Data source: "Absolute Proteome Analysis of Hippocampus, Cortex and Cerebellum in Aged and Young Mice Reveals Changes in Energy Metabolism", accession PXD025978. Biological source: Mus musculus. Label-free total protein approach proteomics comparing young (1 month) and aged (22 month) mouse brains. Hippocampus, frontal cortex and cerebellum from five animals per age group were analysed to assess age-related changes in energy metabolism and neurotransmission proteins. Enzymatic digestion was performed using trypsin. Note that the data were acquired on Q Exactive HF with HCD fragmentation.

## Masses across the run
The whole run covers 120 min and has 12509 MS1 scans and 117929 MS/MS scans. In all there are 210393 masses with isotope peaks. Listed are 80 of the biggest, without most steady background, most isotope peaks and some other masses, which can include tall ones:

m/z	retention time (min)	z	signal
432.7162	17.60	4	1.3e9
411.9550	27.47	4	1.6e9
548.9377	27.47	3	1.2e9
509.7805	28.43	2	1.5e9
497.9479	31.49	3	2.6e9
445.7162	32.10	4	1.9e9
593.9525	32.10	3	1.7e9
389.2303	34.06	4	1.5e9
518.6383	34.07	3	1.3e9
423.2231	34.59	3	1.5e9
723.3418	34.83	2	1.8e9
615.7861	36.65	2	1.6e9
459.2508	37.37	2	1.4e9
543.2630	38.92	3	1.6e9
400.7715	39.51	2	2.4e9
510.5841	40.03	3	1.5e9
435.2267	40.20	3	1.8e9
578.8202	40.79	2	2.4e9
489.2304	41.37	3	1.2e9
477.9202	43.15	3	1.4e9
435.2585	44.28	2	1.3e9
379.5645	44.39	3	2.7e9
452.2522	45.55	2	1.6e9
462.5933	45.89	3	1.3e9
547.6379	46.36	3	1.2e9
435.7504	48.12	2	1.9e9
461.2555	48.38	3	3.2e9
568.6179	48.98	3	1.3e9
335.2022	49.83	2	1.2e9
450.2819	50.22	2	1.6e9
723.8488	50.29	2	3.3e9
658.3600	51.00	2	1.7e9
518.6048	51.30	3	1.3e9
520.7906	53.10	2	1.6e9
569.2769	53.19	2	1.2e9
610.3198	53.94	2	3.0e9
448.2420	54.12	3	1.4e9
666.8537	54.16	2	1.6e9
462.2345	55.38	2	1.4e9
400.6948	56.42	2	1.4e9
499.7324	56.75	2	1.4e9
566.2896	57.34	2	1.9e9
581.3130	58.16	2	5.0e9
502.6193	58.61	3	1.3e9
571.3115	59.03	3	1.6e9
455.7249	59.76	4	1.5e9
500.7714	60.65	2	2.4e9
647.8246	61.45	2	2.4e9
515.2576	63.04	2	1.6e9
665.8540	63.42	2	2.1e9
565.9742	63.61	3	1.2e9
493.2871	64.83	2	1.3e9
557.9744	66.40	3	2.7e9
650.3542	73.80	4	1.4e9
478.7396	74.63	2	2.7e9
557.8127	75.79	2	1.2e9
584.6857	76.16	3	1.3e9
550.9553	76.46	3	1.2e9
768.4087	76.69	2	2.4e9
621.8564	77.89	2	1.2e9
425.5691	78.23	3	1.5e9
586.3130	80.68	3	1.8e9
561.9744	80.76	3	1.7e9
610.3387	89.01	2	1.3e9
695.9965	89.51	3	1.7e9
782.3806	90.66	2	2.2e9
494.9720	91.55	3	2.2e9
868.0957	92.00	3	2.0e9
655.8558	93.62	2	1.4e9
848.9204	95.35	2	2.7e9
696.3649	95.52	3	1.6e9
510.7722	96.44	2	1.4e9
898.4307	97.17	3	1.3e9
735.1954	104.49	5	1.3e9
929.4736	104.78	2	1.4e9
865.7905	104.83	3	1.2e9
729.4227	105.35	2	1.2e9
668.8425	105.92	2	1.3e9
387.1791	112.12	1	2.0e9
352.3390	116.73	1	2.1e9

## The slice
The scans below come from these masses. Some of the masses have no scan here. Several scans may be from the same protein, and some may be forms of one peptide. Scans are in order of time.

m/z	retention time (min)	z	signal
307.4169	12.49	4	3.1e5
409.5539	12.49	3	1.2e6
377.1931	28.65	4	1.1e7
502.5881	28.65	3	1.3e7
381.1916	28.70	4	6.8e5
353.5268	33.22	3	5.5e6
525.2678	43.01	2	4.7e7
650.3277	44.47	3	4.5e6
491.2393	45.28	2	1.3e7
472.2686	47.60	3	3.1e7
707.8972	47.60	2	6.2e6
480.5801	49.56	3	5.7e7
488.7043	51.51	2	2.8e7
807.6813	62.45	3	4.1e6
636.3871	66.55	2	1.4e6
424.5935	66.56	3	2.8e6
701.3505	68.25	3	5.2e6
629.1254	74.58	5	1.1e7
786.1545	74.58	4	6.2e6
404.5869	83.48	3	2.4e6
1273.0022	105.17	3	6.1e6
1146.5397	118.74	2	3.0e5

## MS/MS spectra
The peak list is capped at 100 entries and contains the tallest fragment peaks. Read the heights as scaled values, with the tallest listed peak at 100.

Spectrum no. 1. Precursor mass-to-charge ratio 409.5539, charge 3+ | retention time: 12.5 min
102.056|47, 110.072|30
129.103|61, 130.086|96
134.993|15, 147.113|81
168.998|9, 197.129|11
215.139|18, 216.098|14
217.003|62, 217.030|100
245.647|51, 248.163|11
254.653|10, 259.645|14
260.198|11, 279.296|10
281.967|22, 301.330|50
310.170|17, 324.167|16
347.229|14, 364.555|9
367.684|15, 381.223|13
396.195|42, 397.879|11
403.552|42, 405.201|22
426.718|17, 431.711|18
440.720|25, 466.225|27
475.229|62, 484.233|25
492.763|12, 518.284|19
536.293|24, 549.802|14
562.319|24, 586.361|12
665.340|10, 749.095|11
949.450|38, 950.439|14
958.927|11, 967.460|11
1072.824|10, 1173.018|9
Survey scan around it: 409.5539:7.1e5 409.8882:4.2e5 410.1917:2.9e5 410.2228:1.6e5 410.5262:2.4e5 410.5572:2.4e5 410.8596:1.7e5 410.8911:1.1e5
Best candidate: Q(+0.98)IRHESGASIK
Match probability: 0.90
Protein: Heterogeneous nuclear ribonucleoprotein K (Hnrnpk, P61979)
Peak labels: 102.056 = a1 | 110.072 = imm(H) | 129.103 = y1-H2O | 130.086 = y1-NH3 | 147.113 = y1 | 215.139 = a2 | 216.098 = internal-SGA | 259.645 = b4-H2O++ | 260.198 = y2 | 324.167 = b5-H2O++ | 347.229 = y3 | 367.684 = b6-H2O++ | 381.223 = b3-H2O | 396.195 = b7-H2O++ | 403.552 = parent-H2O+++ | 405.201 = b7++ | 431.711 = b8-H2O++ | 440.720 = b8++ | 475.229 = b9-H2O++ | 484.233 = b9++ | 492.763 = y9++ | 518.284 = b4-H2O | 536.293 = b4 | 562.319 = y6 | 665.340 = b5 | 949.450 = b9-H2O | 950.439 = b9-NH3 | 967.460 = b9

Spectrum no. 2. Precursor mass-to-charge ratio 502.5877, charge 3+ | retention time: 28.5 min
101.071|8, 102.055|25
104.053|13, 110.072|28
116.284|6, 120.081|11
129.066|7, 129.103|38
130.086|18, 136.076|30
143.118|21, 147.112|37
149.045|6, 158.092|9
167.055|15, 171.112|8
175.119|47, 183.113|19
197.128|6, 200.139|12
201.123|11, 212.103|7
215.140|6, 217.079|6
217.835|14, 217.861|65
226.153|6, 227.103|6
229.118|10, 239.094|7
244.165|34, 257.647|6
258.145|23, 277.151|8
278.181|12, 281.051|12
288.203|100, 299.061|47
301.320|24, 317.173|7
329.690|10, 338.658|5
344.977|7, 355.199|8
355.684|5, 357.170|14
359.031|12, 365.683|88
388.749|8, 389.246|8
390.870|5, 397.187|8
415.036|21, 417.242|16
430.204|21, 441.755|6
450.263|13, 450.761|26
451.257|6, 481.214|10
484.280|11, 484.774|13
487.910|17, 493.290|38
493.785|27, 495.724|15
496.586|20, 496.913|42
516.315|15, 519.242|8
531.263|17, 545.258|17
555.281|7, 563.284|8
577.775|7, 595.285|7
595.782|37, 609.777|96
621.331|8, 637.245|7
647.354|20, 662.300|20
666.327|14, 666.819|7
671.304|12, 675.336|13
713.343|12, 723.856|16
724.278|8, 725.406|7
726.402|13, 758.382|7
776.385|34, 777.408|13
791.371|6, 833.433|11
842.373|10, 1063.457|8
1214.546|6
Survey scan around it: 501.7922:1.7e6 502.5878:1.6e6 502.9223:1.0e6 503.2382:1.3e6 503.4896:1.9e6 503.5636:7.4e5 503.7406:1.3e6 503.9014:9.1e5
Best candidate: RSRNTDEMVELR
Match probability: 0.99
Protein: Heterogeneous nuclear ribonucleoprotein K (Hnrnpk, P61979)
Peak labels: 102.055 = imm(E) | 104.053 = imm(M) | 158.092 = y1-NH3 | 175.119 = y1 | 257.647 = b4++ | 288.203 = y2 | 357.170 = b6-NH3++ | 365.683 = b6++ | 417.242 = y3 | 430.204 = b7++ | 495.724 = b8++ | 496.586 = parent-H2O+++ | 496.913 = parent-NH3+++ | 516.315 = y4 | 545.258 = b9++ | 609.777 = b10++ | 647.354 = y5 | 666.327 = b11++ | 666.819 = y11-NH3++ | 675.336 = y11++ | 758.382 = y6-H2O | 842.373 = b7-NH3

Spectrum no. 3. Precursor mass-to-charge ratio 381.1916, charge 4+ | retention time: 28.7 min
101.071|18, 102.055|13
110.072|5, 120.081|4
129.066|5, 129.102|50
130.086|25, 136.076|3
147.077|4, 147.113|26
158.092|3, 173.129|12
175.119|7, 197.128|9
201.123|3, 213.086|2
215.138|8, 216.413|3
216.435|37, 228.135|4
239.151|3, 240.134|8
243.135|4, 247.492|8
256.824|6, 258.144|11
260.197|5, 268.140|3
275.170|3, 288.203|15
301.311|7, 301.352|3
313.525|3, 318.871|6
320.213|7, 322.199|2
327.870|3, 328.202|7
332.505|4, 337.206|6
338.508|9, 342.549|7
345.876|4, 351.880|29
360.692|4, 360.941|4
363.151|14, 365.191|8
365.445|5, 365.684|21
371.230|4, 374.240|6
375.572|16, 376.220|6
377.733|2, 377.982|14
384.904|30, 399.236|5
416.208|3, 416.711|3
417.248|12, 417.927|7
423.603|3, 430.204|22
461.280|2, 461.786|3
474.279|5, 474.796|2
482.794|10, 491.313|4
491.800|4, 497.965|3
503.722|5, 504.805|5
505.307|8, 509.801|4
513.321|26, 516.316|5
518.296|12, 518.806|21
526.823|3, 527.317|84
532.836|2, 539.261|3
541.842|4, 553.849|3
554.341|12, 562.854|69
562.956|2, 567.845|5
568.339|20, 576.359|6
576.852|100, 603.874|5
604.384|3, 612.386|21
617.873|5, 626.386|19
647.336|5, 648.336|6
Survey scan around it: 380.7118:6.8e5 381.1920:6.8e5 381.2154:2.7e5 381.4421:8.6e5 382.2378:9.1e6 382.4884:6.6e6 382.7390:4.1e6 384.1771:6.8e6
Against scan 2, this peptide measures about 16.00 Da heavier. Recurring here: scan 2's b6++, b7++, y1, y2, y3 and y4. Moved by the same mass, divided by the ion's charge: scan 2's b8++ to 503.722.
Best candidate: RSRNTDEM(+15.99)VELR
Match probability: 0.90
Protein: Heterogeneous nuclear ribonucleoprotein K (Hnrnpk, P61979)
Peak labels: 102.055 = imm(E) | 158.092 = y1-NH3 | 175.119 = y1 | 288.203 = y2 | 365.191 = parent-CH4SO++++ | 365.445 = parent-CH4SO++++ 13C | 365.684 = b6++ | 399.236 = y3-H2O | 417.248 = y3 | 430.204 = b7++ | 503.722 = b8++ | 516.316 = y4

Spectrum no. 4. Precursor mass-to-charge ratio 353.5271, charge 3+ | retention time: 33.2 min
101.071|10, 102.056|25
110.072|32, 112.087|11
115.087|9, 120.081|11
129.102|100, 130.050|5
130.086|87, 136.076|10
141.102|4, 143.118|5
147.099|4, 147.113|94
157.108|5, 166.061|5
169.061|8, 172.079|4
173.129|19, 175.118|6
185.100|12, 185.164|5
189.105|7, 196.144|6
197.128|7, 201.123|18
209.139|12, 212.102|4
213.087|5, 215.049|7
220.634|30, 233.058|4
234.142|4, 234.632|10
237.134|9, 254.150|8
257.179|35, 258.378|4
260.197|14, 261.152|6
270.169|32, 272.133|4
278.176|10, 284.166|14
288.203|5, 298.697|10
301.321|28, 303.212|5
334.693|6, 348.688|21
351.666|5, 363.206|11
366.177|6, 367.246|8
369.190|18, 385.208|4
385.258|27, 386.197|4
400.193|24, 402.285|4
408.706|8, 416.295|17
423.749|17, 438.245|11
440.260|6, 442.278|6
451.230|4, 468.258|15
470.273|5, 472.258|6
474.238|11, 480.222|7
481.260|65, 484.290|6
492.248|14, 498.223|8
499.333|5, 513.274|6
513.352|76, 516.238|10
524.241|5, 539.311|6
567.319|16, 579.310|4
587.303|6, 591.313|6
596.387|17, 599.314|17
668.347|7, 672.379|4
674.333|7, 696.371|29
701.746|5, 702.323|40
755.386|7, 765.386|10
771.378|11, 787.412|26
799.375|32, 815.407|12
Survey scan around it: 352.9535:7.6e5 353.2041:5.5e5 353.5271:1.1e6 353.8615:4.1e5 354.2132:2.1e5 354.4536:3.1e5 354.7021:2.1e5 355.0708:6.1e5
Best candidate: PDRVVECIK
Match probability: 0.99
Protein: Heterogeneous nuclear ribonucleoprotein K (Hnrnpk, P61979)
Peak labels: 102.056 = imm(E) | 112.087 = imm(R-NH3) | 129.102 = y1-H2O | 130.086 = y1-NH3 | 147.113 = y1 | 185.100 = b3++ | 213.087 = b2 | 234.632 = b4++ | 260.197 = y2 | 284.166 = b5++ | 348.688 = b6++ | 363.206 = y3 | 369.190 = b3 | 400.193 = b7++ | 423.749 = y7++ | 440.260 = a4 | 451.230 = b4-NH3 | 468.258 = b4 | 470.273 = internal-DRVV | 472.258 = y8-H2O++ | 474.238 = y4-H2O | 481.260 = y8++ | 484.290 = internal-RVVE | 492.248 = y4 | 567.319 = b5 | 591.313 = y5 | 672.379 = y6-H2O | 696.371 = b6 | 771.378 = a7 | 799.375 = b7

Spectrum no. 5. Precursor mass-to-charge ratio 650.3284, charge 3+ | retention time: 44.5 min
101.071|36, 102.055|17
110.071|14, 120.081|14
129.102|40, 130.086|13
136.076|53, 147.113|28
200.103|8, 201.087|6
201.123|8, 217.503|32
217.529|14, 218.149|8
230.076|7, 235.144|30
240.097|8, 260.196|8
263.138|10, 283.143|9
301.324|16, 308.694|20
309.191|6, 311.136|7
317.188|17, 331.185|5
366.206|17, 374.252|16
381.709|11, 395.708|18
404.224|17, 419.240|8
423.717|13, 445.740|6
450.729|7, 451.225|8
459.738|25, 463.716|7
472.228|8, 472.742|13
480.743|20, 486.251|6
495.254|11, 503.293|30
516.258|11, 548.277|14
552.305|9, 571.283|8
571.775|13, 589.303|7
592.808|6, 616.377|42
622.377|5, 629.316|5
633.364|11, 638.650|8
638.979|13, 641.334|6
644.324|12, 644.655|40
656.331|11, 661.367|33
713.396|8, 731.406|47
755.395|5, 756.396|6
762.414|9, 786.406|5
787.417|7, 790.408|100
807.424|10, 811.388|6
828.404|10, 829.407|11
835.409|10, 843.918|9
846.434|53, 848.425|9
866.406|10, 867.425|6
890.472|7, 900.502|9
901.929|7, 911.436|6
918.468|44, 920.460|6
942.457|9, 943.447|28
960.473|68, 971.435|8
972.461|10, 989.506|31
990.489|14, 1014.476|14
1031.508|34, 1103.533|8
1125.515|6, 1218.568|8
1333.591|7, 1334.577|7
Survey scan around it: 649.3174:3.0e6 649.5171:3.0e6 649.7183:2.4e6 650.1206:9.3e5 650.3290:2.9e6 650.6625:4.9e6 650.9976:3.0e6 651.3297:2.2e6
Best candidate: YVRELEQANDDLERAK
Match probability: 0.99
Protein: Nuclear distribution protein nudE-like 1 (Ndel1, Q9ERR1)
Peak labels: 101.071 = imm(Q) | 102.055 = imm(E) | 129.102 = y1-H2O | 130.086 = y1-NH3 | 136.076 = imm(Y) | 147.113 = y1 | 200.103 = internal-QA | 201.123 = y2-NH3 | 218.149 = y2 | 230.076 = internal-ND | 235.144 = a2 | 263.138 = b2 | 308.694 = y5++ | 331.185 = b5++ | 366.206 = y6++ | 374.252 = y3 | 395.708 = b6++ | 419.240 = b3 | 423.717 = y7++ | 450.729 = b7-H2O++ | 451.225 = b7-NH3++ | 459.738 = b7++ | 472.228 = y8-NH3++ | 480.743 = y8++ | 486.251 = b8-H2O++ | 495.254 = b8++ | 503.293 = y4 | 516.258 = y9++ | 548.277 = b4 | 571.283 = y10-H2O++ | 571.775 = y10-NH3++ | 616.377 = y5 | 644.324 = parent-H2O+++ | 644.655 = parent-NH3+++ | 661.367 = b5 | 713.396 = y6-H2O | 731.406 = y6 | 762.414 = a6 | 790.408 = b6 | 829.407 = y7-NH3 | 835.409 = y14-NH3++ | 843.918 = y14++ | 846.434 = y7 | 866.406 = b14++ | 890.472 = a7 | 901.929 = b15++ | 918.468 = b7 | 942.457 = y8-H2O | 943.447 = y8-NH3 | 960.473 = y8 | 972.461 = b8-NH3 | 989.506 = b8 | 1014.476 = y9-NH3 | 1031.508 = y9 | 1103.533 = b9 | 1218.568 = b10 | 1333.591 = b11

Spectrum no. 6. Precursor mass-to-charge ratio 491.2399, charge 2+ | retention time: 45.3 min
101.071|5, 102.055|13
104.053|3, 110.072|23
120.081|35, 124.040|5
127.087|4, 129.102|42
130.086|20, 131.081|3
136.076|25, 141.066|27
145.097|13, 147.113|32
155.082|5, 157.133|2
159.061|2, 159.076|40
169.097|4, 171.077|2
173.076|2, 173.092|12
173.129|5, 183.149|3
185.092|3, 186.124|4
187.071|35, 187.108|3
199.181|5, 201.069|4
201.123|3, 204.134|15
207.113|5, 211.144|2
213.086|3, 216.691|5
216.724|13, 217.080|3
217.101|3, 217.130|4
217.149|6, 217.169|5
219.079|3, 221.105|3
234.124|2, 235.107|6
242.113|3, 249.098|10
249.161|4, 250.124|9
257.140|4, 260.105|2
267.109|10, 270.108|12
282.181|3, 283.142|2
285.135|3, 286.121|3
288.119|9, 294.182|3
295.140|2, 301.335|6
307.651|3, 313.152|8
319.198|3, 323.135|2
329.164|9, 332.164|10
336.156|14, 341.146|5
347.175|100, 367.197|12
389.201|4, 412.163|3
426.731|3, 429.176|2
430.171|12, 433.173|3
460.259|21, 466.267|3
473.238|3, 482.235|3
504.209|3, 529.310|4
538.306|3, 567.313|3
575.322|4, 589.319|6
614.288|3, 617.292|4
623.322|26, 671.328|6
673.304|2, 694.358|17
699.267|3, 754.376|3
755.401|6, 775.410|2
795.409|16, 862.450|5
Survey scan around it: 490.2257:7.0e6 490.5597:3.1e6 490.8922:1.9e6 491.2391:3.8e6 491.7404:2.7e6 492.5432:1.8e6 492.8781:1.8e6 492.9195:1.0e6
Best candidate: GETAYLPCK
Match probability: 0.99
Protein: Coxsackievirus and adenovirus receptor homolog (Cxadr, P97792)
Peak labels: 102.055 = imm(E) | 129.102 = y1-H2O | 130.086 = y1-NH3 | 136.076 = imm(Y) | 145.097 = internal-TA-CO | 147.113 = y1 | 155.082 = internal-TA-H2O | 159.076 = a2 | 173.076 = internal-PC-CO | 173.092 = internal-TA | 183.149 = internal-LP-CO | 187.071 = b2 | 201.069 = internal-PC | 207.113 = internal-AY-CO | 211.144 = internal-LP | 235.107 = internal-AY | 250.124 = y2 | 270.108 = b3-H2O | 288.119 = b3 | 329.164 = y3-H2O | 336.156 = internal-TAY | 341.146 = b4-H2O | 347.175 = y3 | 389.201 = y7-H2O++ | 460.259 = y4 | 482.235 = parent-H2O++ | 504.209 = b5-H2O | 617.292 = b6-H2O | 623.322 = y5 | 694.358 = y6 | 795.409 = y7

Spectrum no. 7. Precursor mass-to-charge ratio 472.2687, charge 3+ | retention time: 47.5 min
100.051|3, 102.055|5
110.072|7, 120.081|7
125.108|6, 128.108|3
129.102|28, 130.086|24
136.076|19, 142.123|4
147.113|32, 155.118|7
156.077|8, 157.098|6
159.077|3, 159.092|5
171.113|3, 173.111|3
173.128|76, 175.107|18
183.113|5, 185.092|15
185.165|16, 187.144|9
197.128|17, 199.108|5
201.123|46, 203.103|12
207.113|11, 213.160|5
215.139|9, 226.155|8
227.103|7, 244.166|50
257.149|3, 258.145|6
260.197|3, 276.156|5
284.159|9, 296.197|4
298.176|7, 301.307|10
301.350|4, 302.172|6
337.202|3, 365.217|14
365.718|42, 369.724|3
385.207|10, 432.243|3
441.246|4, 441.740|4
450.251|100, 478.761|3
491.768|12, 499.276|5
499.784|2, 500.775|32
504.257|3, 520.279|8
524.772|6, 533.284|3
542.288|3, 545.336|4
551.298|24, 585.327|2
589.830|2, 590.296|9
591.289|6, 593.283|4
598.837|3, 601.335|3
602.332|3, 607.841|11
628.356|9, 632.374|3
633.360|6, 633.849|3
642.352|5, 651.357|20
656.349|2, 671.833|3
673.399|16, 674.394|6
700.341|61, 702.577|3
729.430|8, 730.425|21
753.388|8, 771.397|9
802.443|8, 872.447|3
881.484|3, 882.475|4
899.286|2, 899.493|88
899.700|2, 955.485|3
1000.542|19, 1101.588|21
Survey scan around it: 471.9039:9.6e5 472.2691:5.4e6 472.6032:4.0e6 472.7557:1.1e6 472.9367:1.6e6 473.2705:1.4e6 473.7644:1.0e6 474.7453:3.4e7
Best candidate: LSITTPEQRIEK
Match probability: 0.99
Protein: Coxsackievirus and adenovirus receptor homolog (Cxadr, P97792)
Peak labels: 102.055 = imm(E) | 129.102 = y1-H2O | 130.086 = y1-NH3 | 147.113 = y1 | 171.113 = internal-TP-CO | 173.128 = a2 | 175.107 = internal-TT-CO | 183.113 = b2-H2O | 185.092 = internal-TT-H2O | 187.144 = internal-IT-CO | 197.128 = internal-IT-H2O | 199.108 = internal-TP | 201.123 = b2 | 203.103 = internal-TT | 215.139 = internal-IT | 227.103 = internal-PE | 258.145 = y2-H2O | 276.156 = y2 | 284.159 = internal-SIT-H2O | 296.197 = b3-H2O | 302.172 = internal-SIT | 337.202 = y5++ | 441.246 = y7-H2O++ | 441.740 = y7-NH3++ | 450.251 = y7++ | 491.768 = y8-H2O++ | 500.775 = y8++ | 542.288 = y9-H2O++ | 545.336 = y4 | 551.298 = y9++ | 598.837 = y10-H2O++ | 607.841 = y10++ | 642.352 = y11-H2O++ | 651.357 = y11++ | 673.399 = y5 | 753.388 = internal-PEQRIE | 802.443 = y6 | 881.484 = y7-H2O | 882.475 = y7-NH3 | 899.493 = y7 | 1000.542 = y8 | 1101.588 = y9

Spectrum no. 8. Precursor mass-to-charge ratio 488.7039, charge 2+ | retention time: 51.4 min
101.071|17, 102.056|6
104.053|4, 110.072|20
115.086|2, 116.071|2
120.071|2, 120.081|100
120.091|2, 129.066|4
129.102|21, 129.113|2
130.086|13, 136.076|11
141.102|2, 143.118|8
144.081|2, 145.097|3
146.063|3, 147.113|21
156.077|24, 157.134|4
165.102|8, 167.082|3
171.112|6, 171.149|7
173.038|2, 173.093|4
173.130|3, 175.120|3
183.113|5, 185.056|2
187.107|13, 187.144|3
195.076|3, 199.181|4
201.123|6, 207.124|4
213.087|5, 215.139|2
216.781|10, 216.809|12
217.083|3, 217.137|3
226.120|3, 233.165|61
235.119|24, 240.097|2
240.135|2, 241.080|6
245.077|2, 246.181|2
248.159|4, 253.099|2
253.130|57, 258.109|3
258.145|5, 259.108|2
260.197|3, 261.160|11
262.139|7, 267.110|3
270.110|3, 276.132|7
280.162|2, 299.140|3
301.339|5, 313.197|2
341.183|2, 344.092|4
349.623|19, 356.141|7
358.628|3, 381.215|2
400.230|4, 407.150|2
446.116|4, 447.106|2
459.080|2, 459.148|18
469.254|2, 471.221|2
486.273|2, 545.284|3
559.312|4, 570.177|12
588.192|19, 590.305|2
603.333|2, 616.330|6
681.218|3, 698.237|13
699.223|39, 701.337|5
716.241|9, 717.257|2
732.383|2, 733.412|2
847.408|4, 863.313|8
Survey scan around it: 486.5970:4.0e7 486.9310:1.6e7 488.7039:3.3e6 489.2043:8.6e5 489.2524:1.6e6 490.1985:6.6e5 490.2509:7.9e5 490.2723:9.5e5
Best candidate: LFQECCPH
Match probability: 0.99
Protein: Heterogeneous nuclear ribonucleoprotein K (Hnrnpk, P61979)
Peak labels: 101.071 = imm(Q) | 102.056 = imm(E) | 110.072 = imm(H) | 120.081 = imm(F) | 156.077 = y1 | 233.165 = a2 | 235.119 = y2-H2O | 240.097 = internal-QE-H2O | 253.130 = y2 | 258.109 = internal-QE | 261.160 = b2 | 276.132 = internal-FQ | 349.623 = y6-H2O++ | 356.141 = y3 | 358.628 = y6++ | 459.148 = y4 | 570.177 = y5-H2O | 588.192 = y5 | 698.237 = y6-H2O | 699.223 = y6-NH3 | 863.313 = y7

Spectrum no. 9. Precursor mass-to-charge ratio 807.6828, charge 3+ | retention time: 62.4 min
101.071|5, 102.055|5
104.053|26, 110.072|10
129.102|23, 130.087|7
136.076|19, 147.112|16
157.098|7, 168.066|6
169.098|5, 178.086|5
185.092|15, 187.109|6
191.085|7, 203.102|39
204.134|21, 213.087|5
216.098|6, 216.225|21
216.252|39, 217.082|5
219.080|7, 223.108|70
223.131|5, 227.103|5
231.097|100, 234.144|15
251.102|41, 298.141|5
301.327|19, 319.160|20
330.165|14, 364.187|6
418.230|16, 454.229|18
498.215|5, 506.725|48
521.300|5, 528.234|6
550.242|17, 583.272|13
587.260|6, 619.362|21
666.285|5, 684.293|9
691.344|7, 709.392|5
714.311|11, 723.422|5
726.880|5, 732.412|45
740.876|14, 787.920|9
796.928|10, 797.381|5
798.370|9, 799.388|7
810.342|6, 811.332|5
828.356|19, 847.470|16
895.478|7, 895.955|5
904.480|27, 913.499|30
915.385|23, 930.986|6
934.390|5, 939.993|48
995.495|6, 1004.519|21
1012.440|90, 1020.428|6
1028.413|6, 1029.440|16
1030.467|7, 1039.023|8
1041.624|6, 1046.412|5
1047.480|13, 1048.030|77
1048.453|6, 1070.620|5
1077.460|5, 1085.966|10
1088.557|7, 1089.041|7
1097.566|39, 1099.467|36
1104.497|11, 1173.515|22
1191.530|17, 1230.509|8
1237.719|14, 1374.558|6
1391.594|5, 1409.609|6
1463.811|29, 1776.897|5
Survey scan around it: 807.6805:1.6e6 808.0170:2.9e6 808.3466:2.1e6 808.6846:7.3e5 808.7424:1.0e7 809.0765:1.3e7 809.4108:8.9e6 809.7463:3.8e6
Best candidate: SYIGSN(+0.98)HSSLGSMSPSNMEGYSK
Match probability: 0.90
Protein: Coxsackievirus and adenovirus receptor homolog (Cxadr, P97792)
Peak labels: 102.055 = imm(E) | 104.053 = imm(M) | 110.072 = imm(H) | 129.102 = y1-H2O | 130.087 = y1-NH3 | 136.076 = imm(Y) | 147.112 = y1 | 157.098 = internal-SP-CO | 185.092 = internal-SP | 191.085 = internal-SM-CO | 219.080 = internal-SM | 223.108 = a2 | 234.144 = y2 | 251.102 = b2 | 364.187 = b3 | 454.229 = y4 | 498.215 = y9-NH3++ | 506.725 = y9++ | 550.242 = y10++ | 583.272 = y5 | 587.260 = b12-H2O++ | 714.311 = y6 | 810.342 = y7-H2O | 811.332 = y7-NH3 | 828.356 = y7 | 915.385 = y8 | 934.390 = b9 | 1012.440 = y9 | 1020.428 = y20-H2O++ | 1029.440 = y20++ | 1047.480 = b10 | 1077.460 = y21-NH3++ | 1085.966 = y21++ | 1099.467 = y10 | 1104.497 = b11 | 1173.515 = b12-H2O | 1191.530 = b12 | 1230.509 = y11 | 1374.558 = y13 | 1391.594 = b14-H2O | 1409.609 = b14

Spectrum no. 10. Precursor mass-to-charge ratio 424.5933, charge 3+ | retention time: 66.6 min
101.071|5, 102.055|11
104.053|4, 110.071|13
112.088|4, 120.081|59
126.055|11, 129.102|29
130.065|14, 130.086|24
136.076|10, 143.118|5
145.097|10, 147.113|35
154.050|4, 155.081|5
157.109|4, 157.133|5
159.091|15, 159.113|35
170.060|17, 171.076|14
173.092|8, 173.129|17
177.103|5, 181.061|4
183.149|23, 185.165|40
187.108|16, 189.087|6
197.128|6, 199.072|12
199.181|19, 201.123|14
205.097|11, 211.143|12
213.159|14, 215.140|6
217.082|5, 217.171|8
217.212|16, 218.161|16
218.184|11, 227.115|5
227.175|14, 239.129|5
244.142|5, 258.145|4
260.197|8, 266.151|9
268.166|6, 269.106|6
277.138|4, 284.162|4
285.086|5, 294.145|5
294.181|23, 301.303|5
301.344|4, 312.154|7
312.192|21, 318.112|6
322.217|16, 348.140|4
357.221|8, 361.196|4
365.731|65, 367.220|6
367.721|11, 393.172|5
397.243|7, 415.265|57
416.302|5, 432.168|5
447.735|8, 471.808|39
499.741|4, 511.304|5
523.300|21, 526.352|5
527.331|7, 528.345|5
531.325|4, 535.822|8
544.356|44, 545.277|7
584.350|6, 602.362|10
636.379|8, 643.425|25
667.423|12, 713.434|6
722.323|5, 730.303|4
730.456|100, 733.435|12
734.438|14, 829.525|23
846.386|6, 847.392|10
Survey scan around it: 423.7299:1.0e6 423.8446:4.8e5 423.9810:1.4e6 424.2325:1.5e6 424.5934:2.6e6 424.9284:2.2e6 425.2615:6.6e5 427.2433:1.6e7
Best candidate: ESLLVSVQRLK
Match probability: 0.99
Protein: Nuclear distribution protein nudE-like 1 (Ndel1, Q9ERR1)
Peak labels: 101.071 = imm(Q) | 102.055 = a1 | 112.088 = imm(R-NH3) | 129.102 = y1-H2O | 130.086 = y1-NH3 | 147.113 = y1 | 189.087 = a2 | 199.072 = b2-H2O | 217.082 = b2 | 260.197 = y2 | 312.154 = b3-H2O | 322.217 = y5++ | 357.221 = y6-NH3++ | 365.731 = y6++ | 415.265 = y7++ | 416.302 = y3 | 471.808 = y8++ | 527.331 = y4-NH3 | 528.345 = y9++ | 544.356 = y4 | 643.425 = y5 | 713.434 = y6-NH3 | 730.456 = y6 | 829.525 = y7

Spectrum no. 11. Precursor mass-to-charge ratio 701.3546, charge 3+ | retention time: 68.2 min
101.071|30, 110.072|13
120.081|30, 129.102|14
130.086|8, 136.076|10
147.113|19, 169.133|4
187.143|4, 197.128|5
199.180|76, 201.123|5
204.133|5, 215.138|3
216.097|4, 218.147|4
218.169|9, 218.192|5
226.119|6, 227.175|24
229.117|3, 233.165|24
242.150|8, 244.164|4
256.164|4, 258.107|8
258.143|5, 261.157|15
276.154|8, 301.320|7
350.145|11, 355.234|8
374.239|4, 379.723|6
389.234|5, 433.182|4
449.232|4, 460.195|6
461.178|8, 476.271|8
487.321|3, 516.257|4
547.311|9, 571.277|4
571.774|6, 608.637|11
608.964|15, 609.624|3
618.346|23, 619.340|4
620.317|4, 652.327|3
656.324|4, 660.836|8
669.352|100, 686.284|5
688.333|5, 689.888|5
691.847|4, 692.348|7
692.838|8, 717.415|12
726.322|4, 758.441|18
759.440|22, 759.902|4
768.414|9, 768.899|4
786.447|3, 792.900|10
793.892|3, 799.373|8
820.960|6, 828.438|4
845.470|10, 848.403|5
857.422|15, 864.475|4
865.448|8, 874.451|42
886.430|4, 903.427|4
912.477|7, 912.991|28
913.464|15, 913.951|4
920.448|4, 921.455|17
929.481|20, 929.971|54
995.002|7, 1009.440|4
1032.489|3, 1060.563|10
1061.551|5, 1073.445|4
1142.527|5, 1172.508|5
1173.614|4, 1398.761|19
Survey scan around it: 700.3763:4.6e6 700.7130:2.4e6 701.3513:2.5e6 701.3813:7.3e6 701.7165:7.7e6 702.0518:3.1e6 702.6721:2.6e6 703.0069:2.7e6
Best candidate: LFQECCPHSTDRVVLIGGK
Match probability: 0.95
Protein: Heterogeneous nuclear ribonucleoprotein K (Hnrnpk, P61979)
Peak labels: 101.071 = imm(Q) | 110.072 = imm(H) | 120.081 = imm(F) | 129.102 = y1-H2O | 130.086 = y1-NH3 | 147.113 = y1 | 204.133 = y2 | 233.165 = a2 | 244.164 = y5++ | 261.157 = b2 | 374.239 = y4 | 487.321 = y5 | 689.888 = y13++ | 792.900 = y15++ | 799.373 = b14-H2O++ | 848.403 = y16-H2O++ | 857.422 = y16++ | 921.455 = b16++

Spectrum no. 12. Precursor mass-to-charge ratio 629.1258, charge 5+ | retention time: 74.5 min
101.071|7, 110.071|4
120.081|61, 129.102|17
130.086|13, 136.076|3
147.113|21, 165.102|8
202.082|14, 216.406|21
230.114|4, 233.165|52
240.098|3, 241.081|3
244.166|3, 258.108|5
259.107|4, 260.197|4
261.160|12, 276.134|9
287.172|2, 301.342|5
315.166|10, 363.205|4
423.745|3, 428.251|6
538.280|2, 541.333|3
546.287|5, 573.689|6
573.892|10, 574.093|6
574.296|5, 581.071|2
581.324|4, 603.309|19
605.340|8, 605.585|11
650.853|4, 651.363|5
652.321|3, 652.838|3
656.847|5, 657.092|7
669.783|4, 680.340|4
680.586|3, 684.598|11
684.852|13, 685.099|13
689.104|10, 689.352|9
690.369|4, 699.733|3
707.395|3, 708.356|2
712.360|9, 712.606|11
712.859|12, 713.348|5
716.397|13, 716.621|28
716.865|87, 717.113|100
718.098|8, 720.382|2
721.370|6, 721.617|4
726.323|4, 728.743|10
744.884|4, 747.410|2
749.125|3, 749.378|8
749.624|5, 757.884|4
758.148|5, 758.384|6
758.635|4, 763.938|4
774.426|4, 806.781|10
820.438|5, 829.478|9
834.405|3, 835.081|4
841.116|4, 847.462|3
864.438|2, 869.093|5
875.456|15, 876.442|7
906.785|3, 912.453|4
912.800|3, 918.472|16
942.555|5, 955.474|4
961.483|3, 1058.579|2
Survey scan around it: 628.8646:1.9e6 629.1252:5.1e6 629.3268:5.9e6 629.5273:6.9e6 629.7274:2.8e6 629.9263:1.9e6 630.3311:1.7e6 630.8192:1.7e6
Against scan 11, this peptide measures about 1039.55 Da heavier. Shared peaks include that scan's b2 and y1. Moved by the same mass, divided by the ion's charge: that scan's y5++ to 763.938 (y14++ here).
Best candidate: LFQECCPHSTDRVVLIGGKPDRVVECIK
Match probability: 0.99
Protein: Heterogeneous nuclear ribonucleoprotein K (Hnrnpk, P61979)
Peak labels: 101.071 = imm(Q) | 110.071 = imm(H) | 120.081 = imm(F) | 129.102 = y1-H2O | 130.086 = y1-NH3 | 147.113 = y1 | 233.165 = a2 | 260.197 = y2 | 261.160 = b2 | 363.205 = y3 | 423.745 = y7++ | 574.296 = y5-NH3 | 650.853 = y12++ | 699.733 = y19+++ | 707.395 = y13++ | 728.743 = y20+++ | 763.938 = y14++ | 774.426 = y21+++ | 806.781 = y22+++ | 841.116 = y23+++ | 875.456 = y24+++ | 912.453 = b16-H2O++ | 918.472 = y25+++ | 961.483 = b26+++ | 1058.579 = y9
Apparently also in the isolation window: SNILLLGPTGSGK (2+, m/z 628.86): 202.082 = b2 | 315.166 = b3 | 428.251 = b4 | 541.333 = b5 | 546.287 = y6 | 603.309 = y7 | 716.397 = y8 | 829.478 = y9 | 942.555 = y10

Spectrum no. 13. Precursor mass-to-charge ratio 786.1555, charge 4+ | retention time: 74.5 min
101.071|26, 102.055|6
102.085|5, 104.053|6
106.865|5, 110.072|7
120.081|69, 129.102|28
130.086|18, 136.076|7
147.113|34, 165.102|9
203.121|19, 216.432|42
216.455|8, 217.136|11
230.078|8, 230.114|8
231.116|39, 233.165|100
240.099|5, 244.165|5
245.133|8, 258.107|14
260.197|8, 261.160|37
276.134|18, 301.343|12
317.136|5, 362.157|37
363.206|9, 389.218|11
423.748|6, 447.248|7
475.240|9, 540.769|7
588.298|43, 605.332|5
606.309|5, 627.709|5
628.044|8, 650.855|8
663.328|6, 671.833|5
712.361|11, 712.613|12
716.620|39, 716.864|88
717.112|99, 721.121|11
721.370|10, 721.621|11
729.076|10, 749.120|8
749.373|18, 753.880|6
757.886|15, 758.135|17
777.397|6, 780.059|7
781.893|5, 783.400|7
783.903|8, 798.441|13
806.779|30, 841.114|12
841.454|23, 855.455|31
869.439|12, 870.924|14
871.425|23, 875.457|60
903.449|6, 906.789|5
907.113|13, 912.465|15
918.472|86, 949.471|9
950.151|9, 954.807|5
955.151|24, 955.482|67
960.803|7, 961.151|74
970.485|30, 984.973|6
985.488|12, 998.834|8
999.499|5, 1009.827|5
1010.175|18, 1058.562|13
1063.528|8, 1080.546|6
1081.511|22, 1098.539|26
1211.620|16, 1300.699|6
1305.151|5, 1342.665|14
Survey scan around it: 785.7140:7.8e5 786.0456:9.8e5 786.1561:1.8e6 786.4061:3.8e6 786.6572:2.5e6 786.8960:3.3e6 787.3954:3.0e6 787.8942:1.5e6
The same neutral mass as scan 12, at another charge and at about the same time. The peaks in common include scan 12's y3, y7++, y9, y12++, y22+++, y23+++, y24+++ and y25+++.
Best candidate: LFQECCPHSTDRVVLIGGKPDRVVECIK
Match probability: 0.90
Protein: Heterogeneous nuclear ribonucleoprotein K (Hnrnpk, P61979)
Peak labels: 101.071 = imm(Q) | 102.055 = imm(E) | 110.072 = imm(H) | 120.081 = imm(F) | 129.102 = y1-H2O | 130.086 = y1-NH3 | 147.113 = y1 | 233.165 = a2 | 260.197 = y2 | 261.160 = b2 | 363.206 = y3 | 389.218 = b3 | 423.748 = y7++ | 627.709 = y17+++ | 628.044 = y17+++ 13C | 650.855 = y12++ | 721.121 = y26++++ | 721.370 = y26++++ 13C | 721.621 = y26++++ 13C2 | 757.886 = y27++++ | 758.135 = y27++++ 13C | 781.893 = parent-NH3++++ | 806.779 = y22+++ | 841.114 = y23+++ | 841.454 = y23+++ 13C | 875.457 = y24+++ | 918.472 = y25+++ | 961.151 = y26+++ | 1010.175 = y27+++ | 1058.562 = y9 | 1300.699 = y12

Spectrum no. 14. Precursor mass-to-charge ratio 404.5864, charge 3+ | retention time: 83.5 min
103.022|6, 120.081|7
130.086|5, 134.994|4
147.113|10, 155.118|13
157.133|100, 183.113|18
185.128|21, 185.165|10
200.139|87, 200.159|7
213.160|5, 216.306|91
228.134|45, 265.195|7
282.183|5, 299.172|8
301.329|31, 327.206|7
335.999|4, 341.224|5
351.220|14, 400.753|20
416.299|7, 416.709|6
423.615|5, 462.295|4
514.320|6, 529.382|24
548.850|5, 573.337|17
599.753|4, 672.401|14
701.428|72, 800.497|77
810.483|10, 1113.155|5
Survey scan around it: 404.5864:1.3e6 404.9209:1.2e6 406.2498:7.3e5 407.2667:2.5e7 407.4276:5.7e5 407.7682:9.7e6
Best candidate: ALNIVGDLLRK
Match probability: 0.99
Protein: Nuclear distribution protein nudE-like 1 (Ndel1, Q9ERR1) (or a close relative)
Peak labels: 130.086 = y1-NH3 | 147.113 = y1 | 157.133 = a2 | 185.128 = b2 | 185.165 = internal-IV-CO | 200.139 = y3-NH3++ | 213.160 = internal-IV | 228.134 = internal-LN | 265.195 = y4++ | 299.172 = b3 | 327.206 = internal-NIV | 351.220 = y6++ | 400.753 = y7++ | 416.299 = y3 | 514.320 = y9++ | 529.382 = y4 | 701.428 = y6 | 800.497 = y7

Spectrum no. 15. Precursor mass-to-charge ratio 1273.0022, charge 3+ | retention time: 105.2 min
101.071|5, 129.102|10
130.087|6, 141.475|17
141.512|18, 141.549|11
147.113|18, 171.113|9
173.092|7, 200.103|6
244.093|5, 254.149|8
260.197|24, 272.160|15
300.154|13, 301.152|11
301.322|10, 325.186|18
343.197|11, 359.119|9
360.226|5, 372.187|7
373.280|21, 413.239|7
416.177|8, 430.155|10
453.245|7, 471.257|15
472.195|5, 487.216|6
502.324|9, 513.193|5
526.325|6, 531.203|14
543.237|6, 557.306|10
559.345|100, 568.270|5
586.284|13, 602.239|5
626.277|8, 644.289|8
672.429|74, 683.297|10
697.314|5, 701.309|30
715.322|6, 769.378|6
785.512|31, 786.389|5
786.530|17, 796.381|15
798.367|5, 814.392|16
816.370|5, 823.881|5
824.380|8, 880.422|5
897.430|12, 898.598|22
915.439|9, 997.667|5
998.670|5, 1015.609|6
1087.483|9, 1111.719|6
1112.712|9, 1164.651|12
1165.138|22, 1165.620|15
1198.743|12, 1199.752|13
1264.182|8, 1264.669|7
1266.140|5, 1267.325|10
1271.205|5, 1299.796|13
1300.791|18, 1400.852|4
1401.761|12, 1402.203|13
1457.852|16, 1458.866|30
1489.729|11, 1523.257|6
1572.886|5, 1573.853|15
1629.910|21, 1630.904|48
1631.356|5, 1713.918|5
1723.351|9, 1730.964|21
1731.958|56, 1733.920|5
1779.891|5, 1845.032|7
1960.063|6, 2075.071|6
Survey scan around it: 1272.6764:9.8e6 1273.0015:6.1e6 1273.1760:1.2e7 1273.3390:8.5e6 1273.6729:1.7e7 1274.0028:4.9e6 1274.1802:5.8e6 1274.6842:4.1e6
Best candidate: ALRTDYNASVSVPDSSGPERILSISADIETIGEILK
Match probability: 0.90
Protein: Heterogeneous nuclear ribonucleoprotein K (Hnrnpk, P61979)
Peak labels: 129.102 = y1-H2O | 130.087 = y1-NH3 | 147.113 = y1 | 254.149 = internal-ISA-H2O | 260.197 = y2 | 272.160 = internal-ISA | 300.154 = internal-ADI | 372.187 = internal-NASV | 373.280 = y3 | 413.239 = internal-IGEI | 502.324 = y4 | 557.306 = b5 | 559.345 = y5 | 672.429 = y6 | 823.881 = b16-NH3++ | 824.380 = b16-NH3++ 13C | 1015.609 = y9 | 1267.325 = parent-NH3+++ | 1489.729 = b14

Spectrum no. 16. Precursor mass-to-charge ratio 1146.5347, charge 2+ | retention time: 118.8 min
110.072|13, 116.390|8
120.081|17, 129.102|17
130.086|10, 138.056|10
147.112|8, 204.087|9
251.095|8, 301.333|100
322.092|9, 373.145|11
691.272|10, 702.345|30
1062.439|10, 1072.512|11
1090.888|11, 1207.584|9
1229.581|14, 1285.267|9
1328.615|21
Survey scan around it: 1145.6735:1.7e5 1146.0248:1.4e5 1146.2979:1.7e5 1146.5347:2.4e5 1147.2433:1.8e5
Best candidate: unknown

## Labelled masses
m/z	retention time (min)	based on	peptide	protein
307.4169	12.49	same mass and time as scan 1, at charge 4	Q(+0.98)IRHESGASIK	Hnrnpk
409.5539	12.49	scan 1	Q(+0.98)IRHESGASIK	Hnrnpk
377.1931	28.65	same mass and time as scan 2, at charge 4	RSRNTDEMVELR	Hnrnpk
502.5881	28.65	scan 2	RSRNTDEMVELR	Hnrnpk
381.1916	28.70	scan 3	RSRNTDEM(+15.99)VELR	Hnrnpk
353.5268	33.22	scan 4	PDRVVECIK	Hnrnpk
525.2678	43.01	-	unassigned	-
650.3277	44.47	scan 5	YVRELEQANDDLERAK	Ndel1
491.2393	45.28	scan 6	GETAYLPCK	Cxadr
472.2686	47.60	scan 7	LSITTPEQRIEK	Cxadr
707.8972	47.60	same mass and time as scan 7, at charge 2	LSITTPEQRIEK	Cxadr
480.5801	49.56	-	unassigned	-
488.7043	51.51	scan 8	LFQECCPH	Hnrnpk
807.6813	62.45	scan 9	SYIGSN(+0.98)HSSLGSMSPSNMEGYSK	Cxadr
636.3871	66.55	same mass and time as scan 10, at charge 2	ESLLVSVQRLK	Ndel1
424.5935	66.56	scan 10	ESLLVSVQRLK	Ndel1
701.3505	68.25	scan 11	LFQECCPHSTDRVVLIGGK	Hnrnpk
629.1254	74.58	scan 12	LFQECCPHSTDRVVLIGGKPDRVVECIK	Hnrnpk
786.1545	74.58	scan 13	LFQECCPHSTDRVVLIGGKPDRVVECIK	Hnrnpk
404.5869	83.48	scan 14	ALNIVGDLLRK	Ndel1 (or a close relative)
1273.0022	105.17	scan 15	ALRTDYNASVSVPDSSGPERILSISADIETIGEILK	Hnrnpk
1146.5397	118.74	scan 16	unassigned	-

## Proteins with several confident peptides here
- Scans 1, 2, 3, 4, 8, 11, 12, 13 and 15: 7 peptides of Heterogeneous nuclear ribonucleoprotein K (Hnrnpk, P61979). These scans cover residues 35-46, 67-102, 180-207 and 412-422 of its 463 residues.
- Scans 5, 10 and 14: 3 peptides of Nuclear distribution protein nudE-like 1 (Ndel1, Q9ERR1). These scans cover residues 114-129, 161-171 and 252-262 of its 345 residues. 1 of the peptides could also come from a close relative.
- Scans 6, 7 and 9: 3 peptides of Coxsackievirus and adenovirus receptor homolog (Cxadr, P97792). These scans cover residues 20-31, 34-42 and 293-315 of its 365 residues.